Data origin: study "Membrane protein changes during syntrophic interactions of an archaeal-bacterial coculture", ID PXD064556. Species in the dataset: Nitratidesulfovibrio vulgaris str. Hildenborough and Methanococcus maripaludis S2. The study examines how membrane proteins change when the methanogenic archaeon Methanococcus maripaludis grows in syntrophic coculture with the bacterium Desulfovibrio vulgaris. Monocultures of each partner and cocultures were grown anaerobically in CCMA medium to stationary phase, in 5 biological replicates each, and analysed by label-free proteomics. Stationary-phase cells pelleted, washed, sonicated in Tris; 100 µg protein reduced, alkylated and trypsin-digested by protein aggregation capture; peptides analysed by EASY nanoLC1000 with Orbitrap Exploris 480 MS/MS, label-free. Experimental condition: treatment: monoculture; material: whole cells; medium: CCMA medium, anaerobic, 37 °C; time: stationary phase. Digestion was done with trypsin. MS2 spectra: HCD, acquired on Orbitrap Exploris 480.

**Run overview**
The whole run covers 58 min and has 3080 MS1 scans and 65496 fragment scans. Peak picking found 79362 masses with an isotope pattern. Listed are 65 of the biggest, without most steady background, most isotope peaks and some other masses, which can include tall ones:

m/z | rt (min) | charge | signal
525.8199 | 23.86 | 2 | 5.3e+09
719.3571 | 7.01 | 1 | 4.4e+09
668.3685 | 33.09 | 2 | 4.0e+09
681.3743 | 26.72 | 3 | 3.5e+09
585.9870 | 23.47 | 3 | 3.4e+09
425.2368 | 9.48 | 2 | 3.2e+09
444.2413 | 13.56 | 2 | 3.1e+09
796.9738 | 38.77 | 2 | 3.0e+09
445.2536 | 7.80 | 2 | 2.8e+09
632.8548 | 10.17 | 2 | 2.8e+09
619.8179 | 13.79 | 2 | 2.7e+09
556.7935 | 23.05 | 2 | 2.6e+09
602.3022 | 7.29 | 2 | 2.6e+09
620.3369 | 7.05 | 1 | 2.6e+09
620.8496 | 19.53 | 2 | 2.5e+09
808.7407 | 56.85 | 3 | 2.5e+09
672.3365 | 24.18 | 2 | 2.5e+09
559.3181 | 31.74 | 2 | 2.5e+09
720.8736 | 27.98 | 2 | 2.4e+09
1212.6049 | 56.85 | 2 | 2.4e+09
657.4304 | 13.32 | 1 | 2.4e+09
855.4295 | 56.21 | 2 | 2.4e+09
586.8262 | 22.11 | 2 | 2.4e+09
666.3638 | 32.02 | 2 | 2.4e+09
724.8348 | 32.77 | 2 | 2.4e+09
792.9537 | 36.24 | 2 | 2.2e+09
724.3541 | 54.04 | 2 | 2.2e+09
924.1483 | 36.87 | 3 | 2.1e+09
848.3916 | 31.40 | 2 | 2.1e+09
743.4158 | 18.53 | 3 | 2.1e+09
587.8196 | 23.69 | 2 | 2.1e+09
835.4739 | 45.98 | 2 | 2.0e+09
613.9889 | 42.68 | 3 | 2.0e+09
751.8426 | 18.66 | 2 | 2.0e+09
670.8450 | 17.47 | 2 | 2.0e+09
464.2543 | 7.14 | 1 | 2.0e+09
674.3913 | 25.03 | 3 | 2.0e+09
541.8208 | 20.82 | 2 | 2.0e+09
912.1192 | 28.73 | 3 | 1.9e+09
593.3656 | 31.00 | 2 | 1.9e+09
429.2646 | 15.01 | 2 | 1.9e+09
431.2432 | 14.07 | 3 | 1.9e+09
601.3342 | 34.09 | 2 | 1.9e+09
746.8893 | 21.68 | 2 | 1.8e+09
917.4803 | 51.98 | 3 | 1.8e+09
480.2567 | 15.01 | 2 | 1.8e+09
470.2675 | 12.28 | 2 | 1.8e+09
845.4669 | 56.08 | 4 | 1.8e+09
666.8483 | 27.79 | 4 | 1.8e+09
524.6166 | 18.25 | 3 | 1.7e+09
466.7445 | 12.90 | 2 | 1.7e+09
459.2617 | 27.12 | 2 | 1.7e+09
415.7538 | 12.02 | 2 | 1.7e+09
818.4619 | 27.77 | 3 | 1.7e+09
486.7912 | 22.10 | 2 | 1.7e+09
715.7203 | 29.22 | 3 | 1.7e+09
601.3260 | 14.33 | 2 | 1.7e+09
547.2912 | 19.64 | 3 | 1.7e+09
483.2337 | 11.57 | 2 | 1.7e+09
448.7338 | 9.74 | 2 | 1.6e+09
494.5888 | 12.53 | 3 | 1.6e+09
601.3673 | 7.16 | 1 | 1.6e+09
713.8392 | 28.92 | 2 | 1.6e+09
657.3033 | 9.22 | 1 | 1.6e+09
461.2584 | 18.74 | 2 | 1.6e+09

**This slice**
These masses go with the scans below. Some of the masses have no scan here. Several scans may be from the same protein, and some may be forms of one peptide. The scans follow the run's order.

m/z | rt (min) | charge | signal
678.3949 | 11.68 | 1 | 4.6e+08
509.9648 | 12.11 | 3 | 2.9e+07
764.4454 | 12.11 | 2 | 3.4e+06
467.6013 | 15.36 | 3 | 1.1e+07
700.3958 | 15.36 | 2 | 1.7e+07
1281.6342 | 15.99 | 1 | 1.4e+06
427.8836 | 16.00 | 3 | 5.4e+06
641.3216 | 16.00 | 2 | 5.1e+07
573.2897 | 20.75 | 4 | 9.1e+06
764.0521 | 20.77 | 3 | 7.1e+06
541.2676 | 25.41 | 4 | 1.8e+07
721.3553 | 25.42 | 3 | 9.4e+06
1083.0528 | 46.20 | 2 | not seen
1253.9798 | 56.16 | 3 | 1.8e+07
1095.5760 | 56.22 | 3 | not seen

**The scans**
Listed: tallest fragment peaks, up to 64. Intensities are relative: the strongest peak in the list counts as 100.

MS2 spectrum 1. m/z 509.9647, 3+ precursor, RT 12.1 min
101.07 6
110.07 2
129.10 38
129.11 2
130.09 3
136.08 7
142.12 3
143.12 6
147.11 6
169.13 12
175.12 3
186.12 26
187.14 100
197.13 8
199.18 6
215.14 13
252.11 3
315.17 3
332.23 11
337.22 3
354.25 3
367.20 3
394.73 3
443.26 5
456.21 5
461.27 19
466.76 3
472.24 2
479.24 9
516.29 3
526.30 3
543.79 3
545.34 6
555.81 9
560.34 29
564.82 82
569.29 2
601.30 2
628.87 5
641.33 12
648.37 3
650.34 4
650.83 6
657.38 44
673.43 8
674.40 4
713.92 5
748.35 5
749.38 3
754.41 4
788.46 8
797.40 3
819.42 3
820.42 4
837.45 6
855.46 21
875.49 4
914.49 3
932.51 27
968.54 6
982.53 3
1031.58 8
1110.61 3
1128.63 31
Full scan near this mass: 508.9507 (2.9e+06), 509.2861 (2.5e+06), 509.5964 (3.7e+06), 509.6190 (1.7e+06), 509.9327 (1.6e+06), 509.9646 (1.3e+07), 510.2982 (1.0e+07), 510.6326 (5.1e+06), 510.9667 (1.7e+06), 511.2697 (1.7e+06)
Peak identities: 147.11 [y1] | 332.23 [y3] | 461.27 [y4] | 560.34 [y5] | 673.43 [y6] | 337.22 [y6++] | 788.46 [y7] | 394.73 [y7++] | 875.49 [y8] | 932.51 [y9] | 466.76 [y9++] | 1031.58 [y10] | 516.29 [y10++] | 1128.63 [y11] | 564.82 [y11++] | 628.87 [y12++] | 657.38 [y13++] | 713.92 [y14++] | 215.14 [b2] | 855.46 [b9] | 968.54 [b10] | 129.10 [y1-H2O] | 130.09 [y1-NH3] | 443.26 [y4-H2O] | 914.49 [y9-H2O] | 1110.61 [y11-H2O] | 555.81 [y11-H2O++] | 648.37 [y13-H2O++] | 197.13 [b2-H2O] | 837.45 [b9-H2O] | 187.14 [a2] | 186.12 [GK internal] | 315.17 [EGK internal] | 456.21 [PVGSD internal] | 569.29 [PVGSDI internal]
Shortlist:
* TIGKPVGSDIVEGKK: 99%
Source protein: Bifunctional short chain isoprenyl diphosphate synthase (idsA, Q6M172)

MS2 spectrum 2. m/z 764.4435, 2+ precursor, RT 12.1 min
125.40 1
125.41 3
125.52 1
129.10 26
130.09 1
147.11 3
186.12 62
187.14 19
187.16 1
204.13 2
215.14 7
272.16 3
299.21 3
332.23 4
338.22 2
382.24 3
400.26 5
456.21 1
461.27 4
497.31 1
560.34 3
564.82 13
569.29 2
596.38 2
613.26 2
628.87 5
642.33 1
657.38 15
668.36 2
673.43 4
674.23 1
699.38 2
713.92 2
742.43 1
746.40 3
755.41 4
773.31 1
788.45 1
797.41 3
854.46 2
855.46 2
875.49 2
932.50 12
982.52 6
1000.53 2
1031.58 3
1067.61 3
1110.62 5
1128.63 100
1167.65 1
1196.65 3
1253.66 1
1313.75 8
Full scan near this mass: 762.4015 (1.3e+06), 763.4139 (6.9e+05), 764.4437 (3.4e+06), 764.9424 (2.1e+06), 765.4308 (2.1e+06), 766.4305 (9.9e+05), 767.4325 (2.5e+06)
The same neutral mass as scan 1, at another charge and at about the same time. The peaks in common include that scan's y8, y9, y10, y11, y11++, y12++, y13++ and y14++.
Peak identities: 147.11 [y1] | 332.23 [y3] | 461.27 [y4] | 560.34 [y5] | 673.43 [y6] | 788.45 [y7] | 875.49 [y8] | 932.50 [y9] | 1031.58 [y10] | 1128.63 [y11] | 564.82 [y11++] | 628.87 [y12++] | 1313.75 [y13] | 657.38 [y13++] | 713.92 [y14++] | 215.14 [b2] | 272.16 [b3] | 400.26 [b4] | 497.31 [b5] | 596.38 [b6] | 855.46 [b9] | 1067.61 [b11] | 1196.65 [b12] | 1253.66 [b13] | 129.10 [y1-H2O] | 130.09 [y1-NH3] | 1110.62 [y11-H2O] | 382.24 [b4-H2O] | 187.14 [a2] | 186.12 [GK internal] | 299.21 [IGK internal] | 569.29 [PVGSDI internal]
Shortlist:
* TIGKPVGSDIVEGKK: 99%
Source protein: Bifunctional short chain isoprenyl diphosphate synthase (idsA, Q6M172)

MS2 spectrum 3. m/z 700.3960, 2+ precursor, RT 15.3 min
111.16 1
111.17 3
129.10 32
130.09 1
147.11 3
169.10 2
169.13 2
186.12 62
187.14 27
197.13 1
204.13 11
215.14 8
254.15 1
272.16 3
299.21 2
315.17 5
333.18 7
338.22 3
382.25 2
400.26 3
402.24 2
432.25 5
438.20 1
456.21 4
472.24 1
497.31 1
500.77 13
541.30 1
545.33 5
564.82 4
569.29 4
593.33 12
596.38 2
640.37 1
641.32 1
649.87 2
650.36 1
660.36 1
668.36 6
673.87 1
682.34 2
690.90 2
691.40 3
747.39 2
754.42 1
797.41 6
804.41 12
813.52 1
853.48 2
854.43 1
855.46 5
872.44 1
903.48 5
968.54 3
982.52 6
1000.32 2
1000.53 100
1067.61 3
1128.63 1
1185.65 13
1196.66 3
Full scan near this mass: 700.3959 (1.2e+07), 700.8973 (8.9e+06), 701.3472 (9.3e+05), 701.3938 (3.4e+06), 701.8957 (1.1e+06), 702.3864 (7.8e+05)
Against scan 1, this peptide measures about 128.09 Da lighter. Recurring here: that scan's b2, b9, b10 and y1. Moved by the same mass: scan 1's y3 to 204.13 (y2 here), y4 to 333.18 (y3 here), y5 to 432.25 (y4 here), y6 to 545.33 (y5 here), y7 to 660.36 (y6 here).
Peak identities: 147.11 [y1] | 204.13 [y2] | 333.18 [y3] | 432.25 [y4] | 545.33 [y5] | 660.36 [y6] | 747.39 [y7] | 804.41 [y8] | 903.48 [y9] | 1000.53 [y10] | 500.77 [y10++] | 1128.63 [y11] | 564.82 [y11++] | 1185.65 [y12] | 593.33 [y12++] | 649.87 [y13++] | 215.14 [b2] | 272.16 [b3] | 400.26 [b4] | 497.31 [b5] | 596.38 [b6] | 855.46 [b9] | 968.54 [b10] | 1067.61 [b11] | 1196.66 [b12] | 129.10 [y1-H2O] | 130.09 [y1-NH3] | 186.12 [y2-H2O] | 315.17 [y3-H2O] | 982.52 [y10-H2O] | 197.13 [b2-H2O] | 254.15 [b3-H2O] | 382.25 [b4-H2O] | 187.14 [a2] | 691.40 [prec-H2O++] | 299.21 [IGK internal] | 456.21 [PVGSD internal] | 569.29 [PVGSDI internal]
Shortlist:
* TIGKPVGSDIVEGK: 99%
Source protein: Bifunctional short chain isoprenyl diphosphate synthase (idsA, Q6M172)

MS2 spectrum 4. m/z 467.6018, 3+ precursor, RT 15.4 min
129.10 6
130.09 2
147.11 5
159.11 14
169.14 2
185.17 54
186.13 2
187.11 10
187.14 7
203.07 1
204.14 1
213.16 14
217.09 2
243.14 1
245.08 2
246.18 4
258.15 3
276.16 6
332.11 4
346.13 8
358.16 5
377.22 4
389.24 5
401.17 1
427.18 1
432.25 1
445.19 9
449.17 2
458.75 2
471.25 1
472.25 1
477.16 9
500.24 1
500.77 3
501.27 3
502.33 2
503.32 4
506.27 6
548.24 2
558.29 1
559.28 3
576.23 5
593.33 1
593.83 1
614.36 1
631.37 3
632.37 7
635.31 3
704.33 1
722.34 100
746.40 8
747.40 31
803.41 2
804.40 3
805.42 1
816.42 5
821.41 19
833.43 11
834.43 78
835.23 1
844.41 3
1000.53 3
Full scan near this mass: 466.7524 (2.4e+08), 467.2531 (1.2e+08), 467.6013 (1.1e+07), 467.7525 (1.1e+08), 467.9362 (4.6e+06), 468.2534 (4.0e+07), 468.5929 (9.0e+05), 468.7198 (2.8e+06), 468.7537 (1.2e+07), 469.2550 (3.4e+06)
Peak identities: 147.11 [y1] | 204.14 [y2] | 432.25 [y4] | 747.40 [y7] | 804.40 [y8] | 1000.53 [y10] | 500.77 [y10++] | 593.33 [y12++] | 129.10 [y1-H2O] | 130.09 [y1-NH3] | 186.13 [y2-H2O] | 187.11 [y2-NH3] | 187.14 [a2] | 501.27 [y10++ iso1] | 593.83 [y12++ iso1]
Shortlist:
* TIGKPVGSDIVEGK isolated at M+1: 80%
Source protein: Bifunctional short chain isoprenyl diphosphate synthase (idsA, Q6M172), if the peptide is right

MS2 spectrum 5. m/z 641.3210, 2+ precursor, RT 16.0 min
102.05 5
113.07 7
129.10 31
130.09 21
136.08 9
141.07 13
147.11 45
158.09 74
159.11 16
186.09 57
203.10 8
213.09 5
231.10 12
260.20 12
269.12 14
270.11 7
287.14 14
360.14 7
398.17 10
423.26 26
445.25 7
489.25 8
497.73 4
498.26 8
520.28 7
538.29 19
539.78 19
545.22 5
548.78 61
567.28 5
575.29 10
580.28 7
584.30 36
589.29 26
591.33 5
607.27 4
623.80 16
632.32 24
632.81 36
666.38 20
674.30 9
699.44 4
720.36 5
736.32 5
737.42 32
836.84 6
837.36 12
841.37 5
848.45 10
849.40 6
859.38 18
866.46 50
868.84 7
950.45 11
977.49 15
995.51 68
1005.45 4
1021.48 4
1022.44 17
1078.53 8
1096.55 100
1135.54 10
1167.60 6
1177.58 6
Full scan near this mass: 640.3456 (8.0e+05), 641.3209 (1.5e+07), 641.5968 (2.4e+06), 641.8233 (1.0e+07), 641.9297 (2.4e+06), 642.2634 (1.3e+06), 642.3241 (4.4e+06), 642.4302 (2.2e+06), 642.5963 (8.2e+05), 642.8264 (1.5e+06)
Peak identities: 147.11 [y1] | 260.20 [y2] | 423.26 [y3] | 538.29 [y4] | 666.38 [y5] | 737.42 [y6] | 866.46 [y7] | 995.51 [y8] | 498.26 [y8++] | 1096.55 [y9] | 548.78 [y9++] | 584.30 [y10++] | 186.09 [b2] | 287.14 [b3] | 545.22 [b5] | 859.38 [b8] | 1022.44 [b9] | 1135.54 [b10] | 129.10 [y1-H2O] | 130.09 [y1-NH3] | 520.28 [y4-H2O] | 848.45 [y7-H2O] | 977.49 [y8-H2O] | 489.25 [y8-H2O++] | 1078.53 [y9-H2O] | 539.78 [y9-H2O++] | 575.29 [y10-H2O++] | 269.12 [b3-H2O] | 270.11 [b3-NH3] | 398.17 [b4-H2O] | 841.37 [b8-H2O] | 158.09 [a2] | 632.32 [prec-H2O++] | 632.81 [prec-NH3++] | 203.10 [TE-CO internal] | 213.09 [TE-H2O internal] | 231.10 [TE internal] | 360.14 [TEE internal] | 102.05 [imm E] | 136.08 [imm Y]
Shortlist:
* NATEEAKDYLK: 99%
Source protein: Bifunctional short chain isoprenyl diphosphate synthase (idsA, Q6M172)

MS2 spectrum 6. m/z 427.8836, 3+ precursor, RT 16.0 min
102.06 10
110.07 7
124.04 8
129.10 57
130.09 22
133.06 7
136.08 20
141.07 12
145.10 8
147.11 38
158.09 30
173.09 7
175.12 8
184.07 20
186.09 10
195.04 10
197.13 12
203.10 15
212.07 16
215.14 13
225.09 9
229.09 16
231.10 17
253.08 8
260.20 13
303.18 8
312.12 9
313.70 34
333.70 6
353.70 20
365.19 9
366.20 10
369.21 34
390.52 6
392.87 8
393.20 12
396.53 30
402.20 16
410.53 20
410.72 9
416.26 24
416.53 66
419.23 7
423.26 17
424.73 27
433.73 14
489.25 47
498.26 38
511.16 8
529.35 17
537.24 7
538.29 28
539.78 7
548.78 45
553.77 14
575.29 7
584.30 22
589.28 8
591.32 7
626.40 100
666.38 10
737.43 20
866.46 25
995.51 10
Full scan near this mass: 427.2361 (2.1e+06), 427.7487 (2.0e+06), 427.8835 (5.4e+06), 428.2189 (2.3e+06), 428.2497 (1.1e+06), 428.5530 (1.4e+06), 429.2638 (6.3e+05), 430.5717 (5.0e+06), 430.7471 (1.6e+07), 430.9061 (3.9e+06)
Same neutral mass as scan 5, at another charge and at about the same time. The peaks in common include that scan's y4, y5, y6, y7, y8, y8++, y9++ and y10++.
Peak identities: 147.11 [y1] | 260.20 [y2] | 423.26 [y3] | 538.29 [y4] | 666.38 [y5] | 333.70 [y5++] | 737.43 [y6] | 369.21 [y6++] | 866.46 [y7] | 433.73 [y7++] | 995.51 [y8] | 498.26 [y8++] | 548.78 [y9++] | 584.30 [y10++] | 186.09 [b2] | 129.10 [y1-H2O] | 130.09 [y1-NH3] | 424.73 [y7-H2O++] | 489.25 [y8-H2O++] | 539.78 [y9-H2O++] | 575.29 [y10-H2O++] | 158.09 [a2] | 145.10 [AT-CO internal] | 173.09 [AT internal] | 203.10 [TE-CO internal] | 231.10 [TE internal] | 102.06 [imm E] | 136.08 [imm Y]
Shortlist:
* NATEEAKDYLK: 99%
Source protein: Bifunctional short chain isoprenyl diphosphate synthase (idsA, Q6M172)

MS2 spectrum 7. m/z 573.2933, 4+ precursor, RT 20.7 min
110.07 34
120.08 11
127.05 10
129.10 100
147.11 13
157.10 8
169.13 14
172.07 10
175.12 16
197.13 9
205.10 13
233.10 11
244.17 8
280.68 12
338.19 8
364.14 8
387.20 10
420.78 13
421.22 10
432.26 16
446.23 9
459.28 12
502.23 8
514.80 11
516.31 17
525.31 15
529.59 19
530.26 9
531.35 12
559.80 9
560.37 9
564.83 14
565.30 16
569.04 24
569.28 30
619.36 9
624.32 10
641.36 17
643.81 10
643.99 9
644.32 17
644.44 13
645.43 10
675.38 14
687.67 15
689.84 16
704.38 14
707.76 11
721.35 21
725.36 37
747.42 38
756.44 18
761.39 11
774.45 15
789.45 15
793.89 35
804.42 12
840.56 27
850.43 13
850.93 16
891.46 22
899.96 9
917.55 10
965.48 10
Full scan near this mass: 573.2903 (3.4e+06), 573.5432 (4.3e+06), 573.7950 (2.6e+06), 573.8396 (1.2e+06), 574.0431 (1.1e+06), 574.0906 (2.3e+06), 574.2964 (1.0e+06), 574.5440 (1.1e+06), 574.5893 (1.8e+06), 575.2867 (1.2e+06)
Peak identities: 175.12 [y1] | 432.26 [y3] | 280.68 [y4++] | 675.38 [y5] | 338.19 [y5++] | 804.42 [y6] | 891.46 [y7] | 446.23 [y7++] | 559.80 [y9++] | 624.32 [y10++] | 689.84 [y11++] | 725.36 [y12++] | 793.89 [y13++] | 529.59 [y13+++] | 850.43 [y14++] | 899.96 [y15++] | 965.48 [y16++] | 643.99 [y16+++] | 687.67 [y17+++] | 721.35 [y18+++] | 704.38 [b6] | 421.22 [b7++] | 643.81 [b11++] | 569.04 [prec-NH3++++] | 364.14 [TMM internal] | 110.07 [imm H] | 569.28 [prec-NH3++++ iso1] | 644.32 [y16+++ iso1] | 850.93 [y14++ iso1]
Shortlist:
* KTMMVIHAMENLSEDKKER: 99%
Source protein: Bifunctional short chain isoprenyl diphosphate synthase (idsA, Q6M172)

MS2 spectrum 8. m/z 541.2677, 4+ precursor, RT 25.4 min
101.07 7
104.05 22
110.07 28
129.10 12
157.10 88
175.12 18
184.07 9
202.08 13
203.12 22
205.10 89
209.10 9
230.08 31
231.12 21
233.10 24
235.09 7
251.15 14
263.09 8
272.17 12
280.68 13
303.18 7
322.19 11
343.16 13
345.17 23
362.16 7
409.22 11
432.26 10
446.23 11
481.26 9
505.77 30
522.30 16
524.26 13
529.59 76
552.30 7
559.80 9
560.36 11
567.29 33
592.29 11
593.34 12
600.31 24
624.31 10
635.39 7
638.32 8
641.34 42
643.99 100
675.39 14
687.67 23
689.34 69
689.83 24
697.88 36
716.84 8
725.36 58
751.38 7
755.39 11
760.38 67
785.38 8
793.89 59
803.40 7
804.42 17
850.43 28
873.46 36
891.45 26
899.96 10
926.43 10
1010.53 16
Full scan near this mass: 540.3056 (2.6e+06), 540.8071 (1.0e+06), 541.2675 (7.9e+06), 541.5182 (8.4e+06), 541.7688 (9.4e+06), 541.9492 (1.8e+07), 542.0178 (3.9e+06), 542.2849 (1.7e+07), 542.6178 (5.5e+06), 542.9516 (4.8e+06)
Compared with scan 7, the neutral mass is about 128.10 Da lighter. Recurring here: that scan's y11++, y12++, y13++, y13+++, y14++, y15++, y16+++ and y17+++.
Peak identities: 175.12 [y1] | 432.26 [y3] | 280.68 [y4++] | 804.42 [y6] | 891.45 [y7] | 446.23 [y7++] | 559.80 [y9++] | 624.31 [y10++] | 689.83 [y11++] | 725.36 [y12++] | 793.89 [y13++] | 529.59 [y13+++] | 850.43 [y14++] | 567.29 [y14+++] | 899.96 [y15++] | 600.31 [y15+++] | 643.99 [y16+++] | 687.67 [y17+++] | 233.10 [b2] | 272.17 [y4-NH3++] | 716.84 [y12-NH3++] | 785.38 [y13-NH3++] | 205.10 [a2] | 203.12 [MV-CO internal] | 209.10 [HA internal] | 231.12 [MV internal] | 235.09 [MM-CO internal] | 251.15 [IH internal] | 263.09 [MM internal] | 322.19 [IHA internal] | 362.16 [MMV internal] | 481.26 [MVIH internal] | 104.05 [imm M] | 110.07 [imm H]
Shortlist:
* TMMVIHAMENLSEDKKER: 99%
Source protein: Bifunctional short chain isoprenyl diphosphate synthase (idsA, Q6M172)

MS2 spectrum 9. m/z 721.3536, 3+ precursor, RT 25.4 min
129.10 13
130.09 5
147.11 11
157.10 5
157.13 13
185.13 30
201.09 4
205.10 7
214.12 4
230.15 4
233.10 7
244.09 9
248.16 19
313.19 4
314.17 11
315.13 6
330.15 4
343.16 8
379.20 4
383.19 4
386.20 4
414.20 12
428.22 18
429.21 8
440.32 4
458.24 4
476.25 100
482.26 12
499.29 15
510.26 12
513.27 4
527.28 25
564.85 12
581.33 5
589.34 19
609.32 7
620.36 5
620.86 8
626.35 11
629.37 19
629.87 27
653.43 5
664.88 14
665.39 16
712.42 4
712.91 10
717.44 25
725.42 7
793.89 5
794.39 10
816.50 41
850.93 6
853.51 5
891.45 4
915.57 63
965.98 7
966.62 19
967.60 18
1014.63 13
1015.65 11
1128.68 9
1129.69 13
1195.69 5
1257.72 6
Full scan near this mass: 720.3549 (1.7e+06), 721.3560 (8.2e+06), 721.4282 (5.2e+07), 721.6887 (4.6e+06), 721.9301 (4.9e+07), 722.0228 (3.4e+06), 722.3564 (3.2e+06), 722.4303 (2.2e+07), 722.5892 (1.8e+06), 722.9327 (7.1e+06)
Same neutral mass as scan 8, at another charge and at about the same time. Shared peaks include that scan's b2, y7 and y13++.
Peak identities: 891.45 [y7] | 793.89 [y13++] | 233.10 [b2] | 205.10 [a2] | 794.39 [y13++ iso1]
Shortlist:
* TMMVIHAMENLSEDKKER: 60%
Source protein: Bifunctional short chain isoprenyl diphosphate synthase (idsA, Q6M172), if the peptide is right
Likely also present: LAENVVVKIPMTK/2 at m/z 721.43, with 147.11 [y1] | 185.13 [b2] | 248.16 [y2] | 314.17 [b3] | 379.20 [y3] | 428.22 [b4] | 476.25 [y4] | 527.28 [b5] | 589.34 [y5] | 626.35 [b6] | 717.44 [y6] | 725.42 [b7] | 816.50 [y7] | 915.57 [y8] | 1014.63 [y9] | 1128.68 [y10] | 1257.72 [y11]

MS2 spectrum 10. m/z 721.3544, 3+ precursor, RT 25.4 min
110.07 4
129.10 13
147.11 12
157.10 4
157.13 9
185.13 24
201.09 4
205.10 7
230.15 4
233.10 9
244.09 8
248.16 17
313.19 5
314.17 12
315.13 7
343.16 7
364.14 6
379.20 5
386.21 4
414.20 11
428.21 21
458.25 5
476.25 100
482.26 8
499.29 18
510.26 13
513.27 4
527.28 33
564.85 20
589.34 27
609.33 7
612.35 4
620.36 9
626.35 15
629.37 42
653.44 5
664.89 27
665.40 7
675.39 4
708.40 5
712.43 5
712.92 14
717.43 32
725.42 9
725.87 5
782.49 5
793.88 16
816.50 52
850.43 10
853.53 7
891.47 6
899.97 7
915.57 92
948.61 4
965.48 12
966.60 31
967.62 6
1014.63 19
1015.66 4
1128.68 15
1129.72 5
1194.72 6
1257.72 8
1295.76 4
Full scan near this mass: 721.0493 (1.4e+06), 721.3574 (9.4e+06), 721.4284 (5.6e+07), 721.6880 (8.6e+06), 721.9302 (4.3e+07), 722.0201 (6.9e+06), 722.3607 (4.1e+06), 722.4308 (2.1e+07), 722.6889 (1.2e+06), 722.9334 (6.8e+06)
The same neutral mass as scan 8, at another charge and at about the same time. The peaks in common include scan 8's b2, y7, y13++, y14++ and y15++.
Peak identities: 675.39 [y5] | 891.47 [y7] | 793.88 [y13++] | 850.43 [y14++] | 899.97 [y15++] | 965.48 [y16++] | 233.10 [b2] | 364.14 [b3] | 205.10 [a2] | 110.07 [imm H]
Shortlist:
* TMMVIHAMENLSEDKKER: 90%
Source protein: Bifunctional short chain isoprenyl diphosphate synthase (idsA, Q6M172)
Likely also present: LAENVVVKIPMTK/2 at m/z 721.43, with 147.11 [y1] | 185.13 [b2] | 248.16 [y2] | 314.17 [b3] | 379.20 [y3] | 428.21 [b4] | 476.25 [y4] | 527.28 [b5] | 589.34 [y5] | 626.35 [b6] | 717.43 [y6] | 725.42 [b7] | 915.57 [y8] | 966.60 [b9]

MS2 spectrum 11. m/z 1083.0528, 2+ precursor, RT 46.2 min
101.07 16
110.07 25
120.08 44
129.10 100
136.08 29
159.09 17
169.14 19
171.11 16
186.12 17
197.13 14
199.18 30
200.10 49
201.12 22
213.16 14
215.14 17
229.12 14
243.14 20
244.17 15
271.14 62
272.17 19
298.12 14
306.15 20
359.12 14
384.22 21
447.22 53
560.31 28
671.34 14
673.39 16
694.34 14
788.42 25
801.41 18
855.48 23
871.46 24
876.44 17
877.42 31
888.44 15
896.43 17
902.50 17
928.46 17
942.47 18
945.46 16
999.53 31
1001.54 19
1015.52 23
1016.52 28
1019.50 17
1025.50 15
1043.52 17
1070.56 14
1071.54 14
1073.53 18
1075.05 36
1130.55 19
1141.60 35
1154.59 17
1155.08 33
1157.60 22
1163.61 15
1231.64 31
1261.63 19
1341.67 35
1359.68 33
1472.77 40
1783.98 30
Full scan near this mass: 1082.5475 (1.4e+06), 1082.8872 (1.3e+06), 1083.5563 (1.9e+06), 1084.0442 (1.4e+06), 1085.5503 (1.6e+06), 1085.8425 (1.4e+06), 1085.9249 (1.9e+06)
Peak identities: 447.22 [y4] | 560.31 [y5] | 673.39 [y6] | 788.42 [y7] | 171.11 [b2] | 694.34 [b6] | 129.10 [y1-H2O] | 1341.67 [y12-NH3] | 671.34 [y12-NH3++] | 1359.68 [b12-H2O] | 101.07 [imm Q] | 120.08 [imm F]
Shortlist:
* IGM(ox)TFQIQDDVLDLIGDQK: 90%
Source protein: Bifunctional short chain isoprenyl diphosphate synthase (idsA, Q6M172)

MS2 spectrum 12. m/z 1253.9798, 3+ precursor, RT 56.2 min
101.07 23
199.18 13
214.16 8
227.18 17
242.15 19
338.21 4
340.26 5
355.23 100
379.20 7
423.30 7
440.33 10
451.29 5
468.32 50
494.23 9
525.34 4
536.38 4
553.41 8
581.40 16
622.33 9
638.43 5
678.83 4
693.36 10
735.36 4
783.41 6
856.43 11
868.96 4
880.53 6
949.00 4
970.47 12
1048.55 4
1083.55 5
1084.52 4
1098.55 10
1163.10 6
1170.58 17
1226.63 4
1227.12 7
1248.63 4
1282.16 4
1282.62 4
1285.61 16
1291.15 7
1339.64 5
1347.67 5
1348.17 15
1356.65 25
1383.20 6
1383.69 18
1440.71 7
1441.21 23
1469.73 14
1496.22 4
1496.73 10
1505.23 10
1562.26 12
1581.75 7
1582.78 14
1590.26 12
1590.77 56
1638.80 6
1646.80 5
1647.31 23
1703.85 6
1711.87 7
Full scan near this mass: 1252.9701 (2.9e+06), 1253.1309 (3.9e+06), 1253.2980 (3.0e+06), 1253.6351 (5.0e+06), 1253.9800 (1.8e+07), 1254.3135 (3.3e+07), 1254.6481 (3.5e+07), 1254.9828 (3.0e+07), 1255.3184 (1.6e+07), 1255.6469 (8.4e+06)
Peak identities: 379.20 [y3] | 494.23 [y4] | 622.33 [y5] | 693.36 [y6] | 856.43 [y7] | 970.47 [y8] | 1083.55 [y9] | 1170.58 [y10] | 1285.61 [y11] | 1356.65 [y12] | 678.83 [y12++] | 1469.73 [y13] | 735.36 [y13++] | 1711.87 [y15] | 1048.55 [y19++] | 1226.63 [y22++] | 1347.67 [y24++] | 1383.20 [y25++] | 1440.71 [y26++] | 1590.26 [y29++] | 1646.80 [y30++] | 227.18 [b2] | 355.23 [b3] | 468.32 [b4] | 581.40 [b5] | 638.43 [b6] | 880.53 [b8] | 1339.64 [y12-NH3] | 783.41 [y14-NH3++] | 1496.22 [y27-NH3++] | 1581.75 [y29-NH3++] | 338.21 [b3-NH3] | 451.29 [b4-NH3] | 199.18 [a2] | 440.33 [a4] | 553.41 [a5] | 214.16 [LQ-CO internal] | 242.15 [LQ internal] | 101.07 [imm Q] | 1227.12 [y22++ iso1] | 1348.17 [y24++ iso1] | 1383.69 [y25++ iso1] | 1496.73 [y27-NH3++ iso1]
Shortlist:
* LLQILGNQDANQQEVAEAIELLADSINYAKDTMK: 99%
Source protein: Bifunctional short chain isoprenyl diphosphate synthase (idsA, Q6M172)

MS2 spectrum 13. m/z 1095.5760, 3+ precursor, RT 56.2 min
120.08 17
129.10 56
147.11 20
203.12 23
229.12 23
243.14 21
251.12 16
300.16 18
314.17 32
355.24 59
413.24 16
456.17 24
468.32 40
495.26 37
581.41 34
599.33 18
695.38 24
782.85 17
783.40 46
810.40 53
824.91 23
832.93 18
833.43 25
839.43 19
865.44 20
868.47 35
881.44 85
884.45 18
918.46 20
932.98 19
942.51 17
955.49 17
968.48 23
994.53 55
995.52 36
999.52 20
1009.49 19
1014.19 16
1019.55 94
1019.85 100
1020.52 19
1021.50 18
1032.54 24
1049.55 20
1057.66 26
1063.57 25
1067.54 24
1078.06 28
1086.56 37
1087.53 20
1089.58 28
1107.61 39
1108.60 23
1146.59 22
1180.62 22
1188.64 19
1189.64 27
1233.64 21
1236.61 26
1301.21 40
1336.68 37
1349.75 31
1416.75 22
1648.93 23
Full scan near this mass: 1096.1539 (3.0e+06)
Relative to scan 12, this peptide measures about 475.21 Da lighter. Recurring here: scan 12's b3, b4 and b5. Shifted by that mass: that scan's y5 to 147.11 (y1 here), y8 to 495.26 (y4 here), y10 to 695.38 (y6 here), y11 to 810.40 (y7 here), y12 to 881.44 (y8 here).
Peak identities: 147.11 [y1] | 495.26 [y4] | 695.38 [y6] | 810.40 [y7] | 881.44 [y8] | 994.53 [y9] | 1107.61 [y10] | 1349.75 [y12] | 355.24 [b3] | 468.32 [b4] | 581.41 [b5] | 1180.62 [b11] | 129.10 [y1-H2O] | 1049.55 [b10-NH3] | 1089.58 [prec-H2O+++] | 300.16 [EVA internal] | 314.17 [EAI internal] | 413.24 [LLAD internal]
Shortlist:
* LLQILGNQDANQQEVAEAIELLADSINYAK: 90%
Source protein: Bifunctional short chain isoprenyl diphosphate synthase (idsA, Q6M172)

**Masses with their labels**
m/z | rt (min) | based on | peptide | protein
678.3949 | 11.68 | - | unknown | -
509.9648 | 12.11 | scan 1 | TIGKPVGSDIVEGKK | idsA
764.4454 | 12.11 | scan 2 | TIGKPVGSDIVEGKK | idsA
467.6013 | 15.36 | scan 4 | TIGKPVGSDIVEGK isolated at M+1 (uncertain) | idsA, if the peptide is right
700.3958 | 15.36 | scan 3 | TIGKPVGSDIVEGK | idsA
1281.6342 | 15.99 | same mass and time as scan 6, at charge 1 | NATEEAKDYLK | idsA
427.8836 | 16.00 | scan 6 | NATEEAKDYLK | idsA
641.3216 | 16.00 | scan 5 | NATEEAKDYLK | idsA
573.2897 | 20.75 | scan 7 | KTMMVIHAMENLSEDKKER | idsA
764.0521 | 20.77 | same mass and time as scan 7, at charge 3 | KTMMVIHAMENLSEDKKER | idsA
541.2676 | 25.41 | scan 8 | TMMVIHAMENLSEDKKER | idsA
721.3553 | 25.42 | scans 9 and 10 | TMMVIHAMENLSEDKKER | idsA
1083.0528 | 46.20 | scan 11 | IGM(ox)TFQIQDDVLDLIGDQK | idsA
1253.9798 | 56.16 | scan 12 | LLQILGNQDANQQEVAEAIELLADSINYAKDTMK | idsA
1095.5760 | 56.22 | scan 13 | LLQILGNQDANQQEVAEAIELLADSINYAK | idsA

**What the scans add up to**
- Scans 1, 2, 3, 5, 6, 7, 8, 10, 11, 12 and 13: 8 peptides of Bifunctional short chain isoprenyl diphosphate synthase (idsA, Q6M172). These scans cover residues 199-295 of its 317 residues. Scans 4 and 9 may belong here too.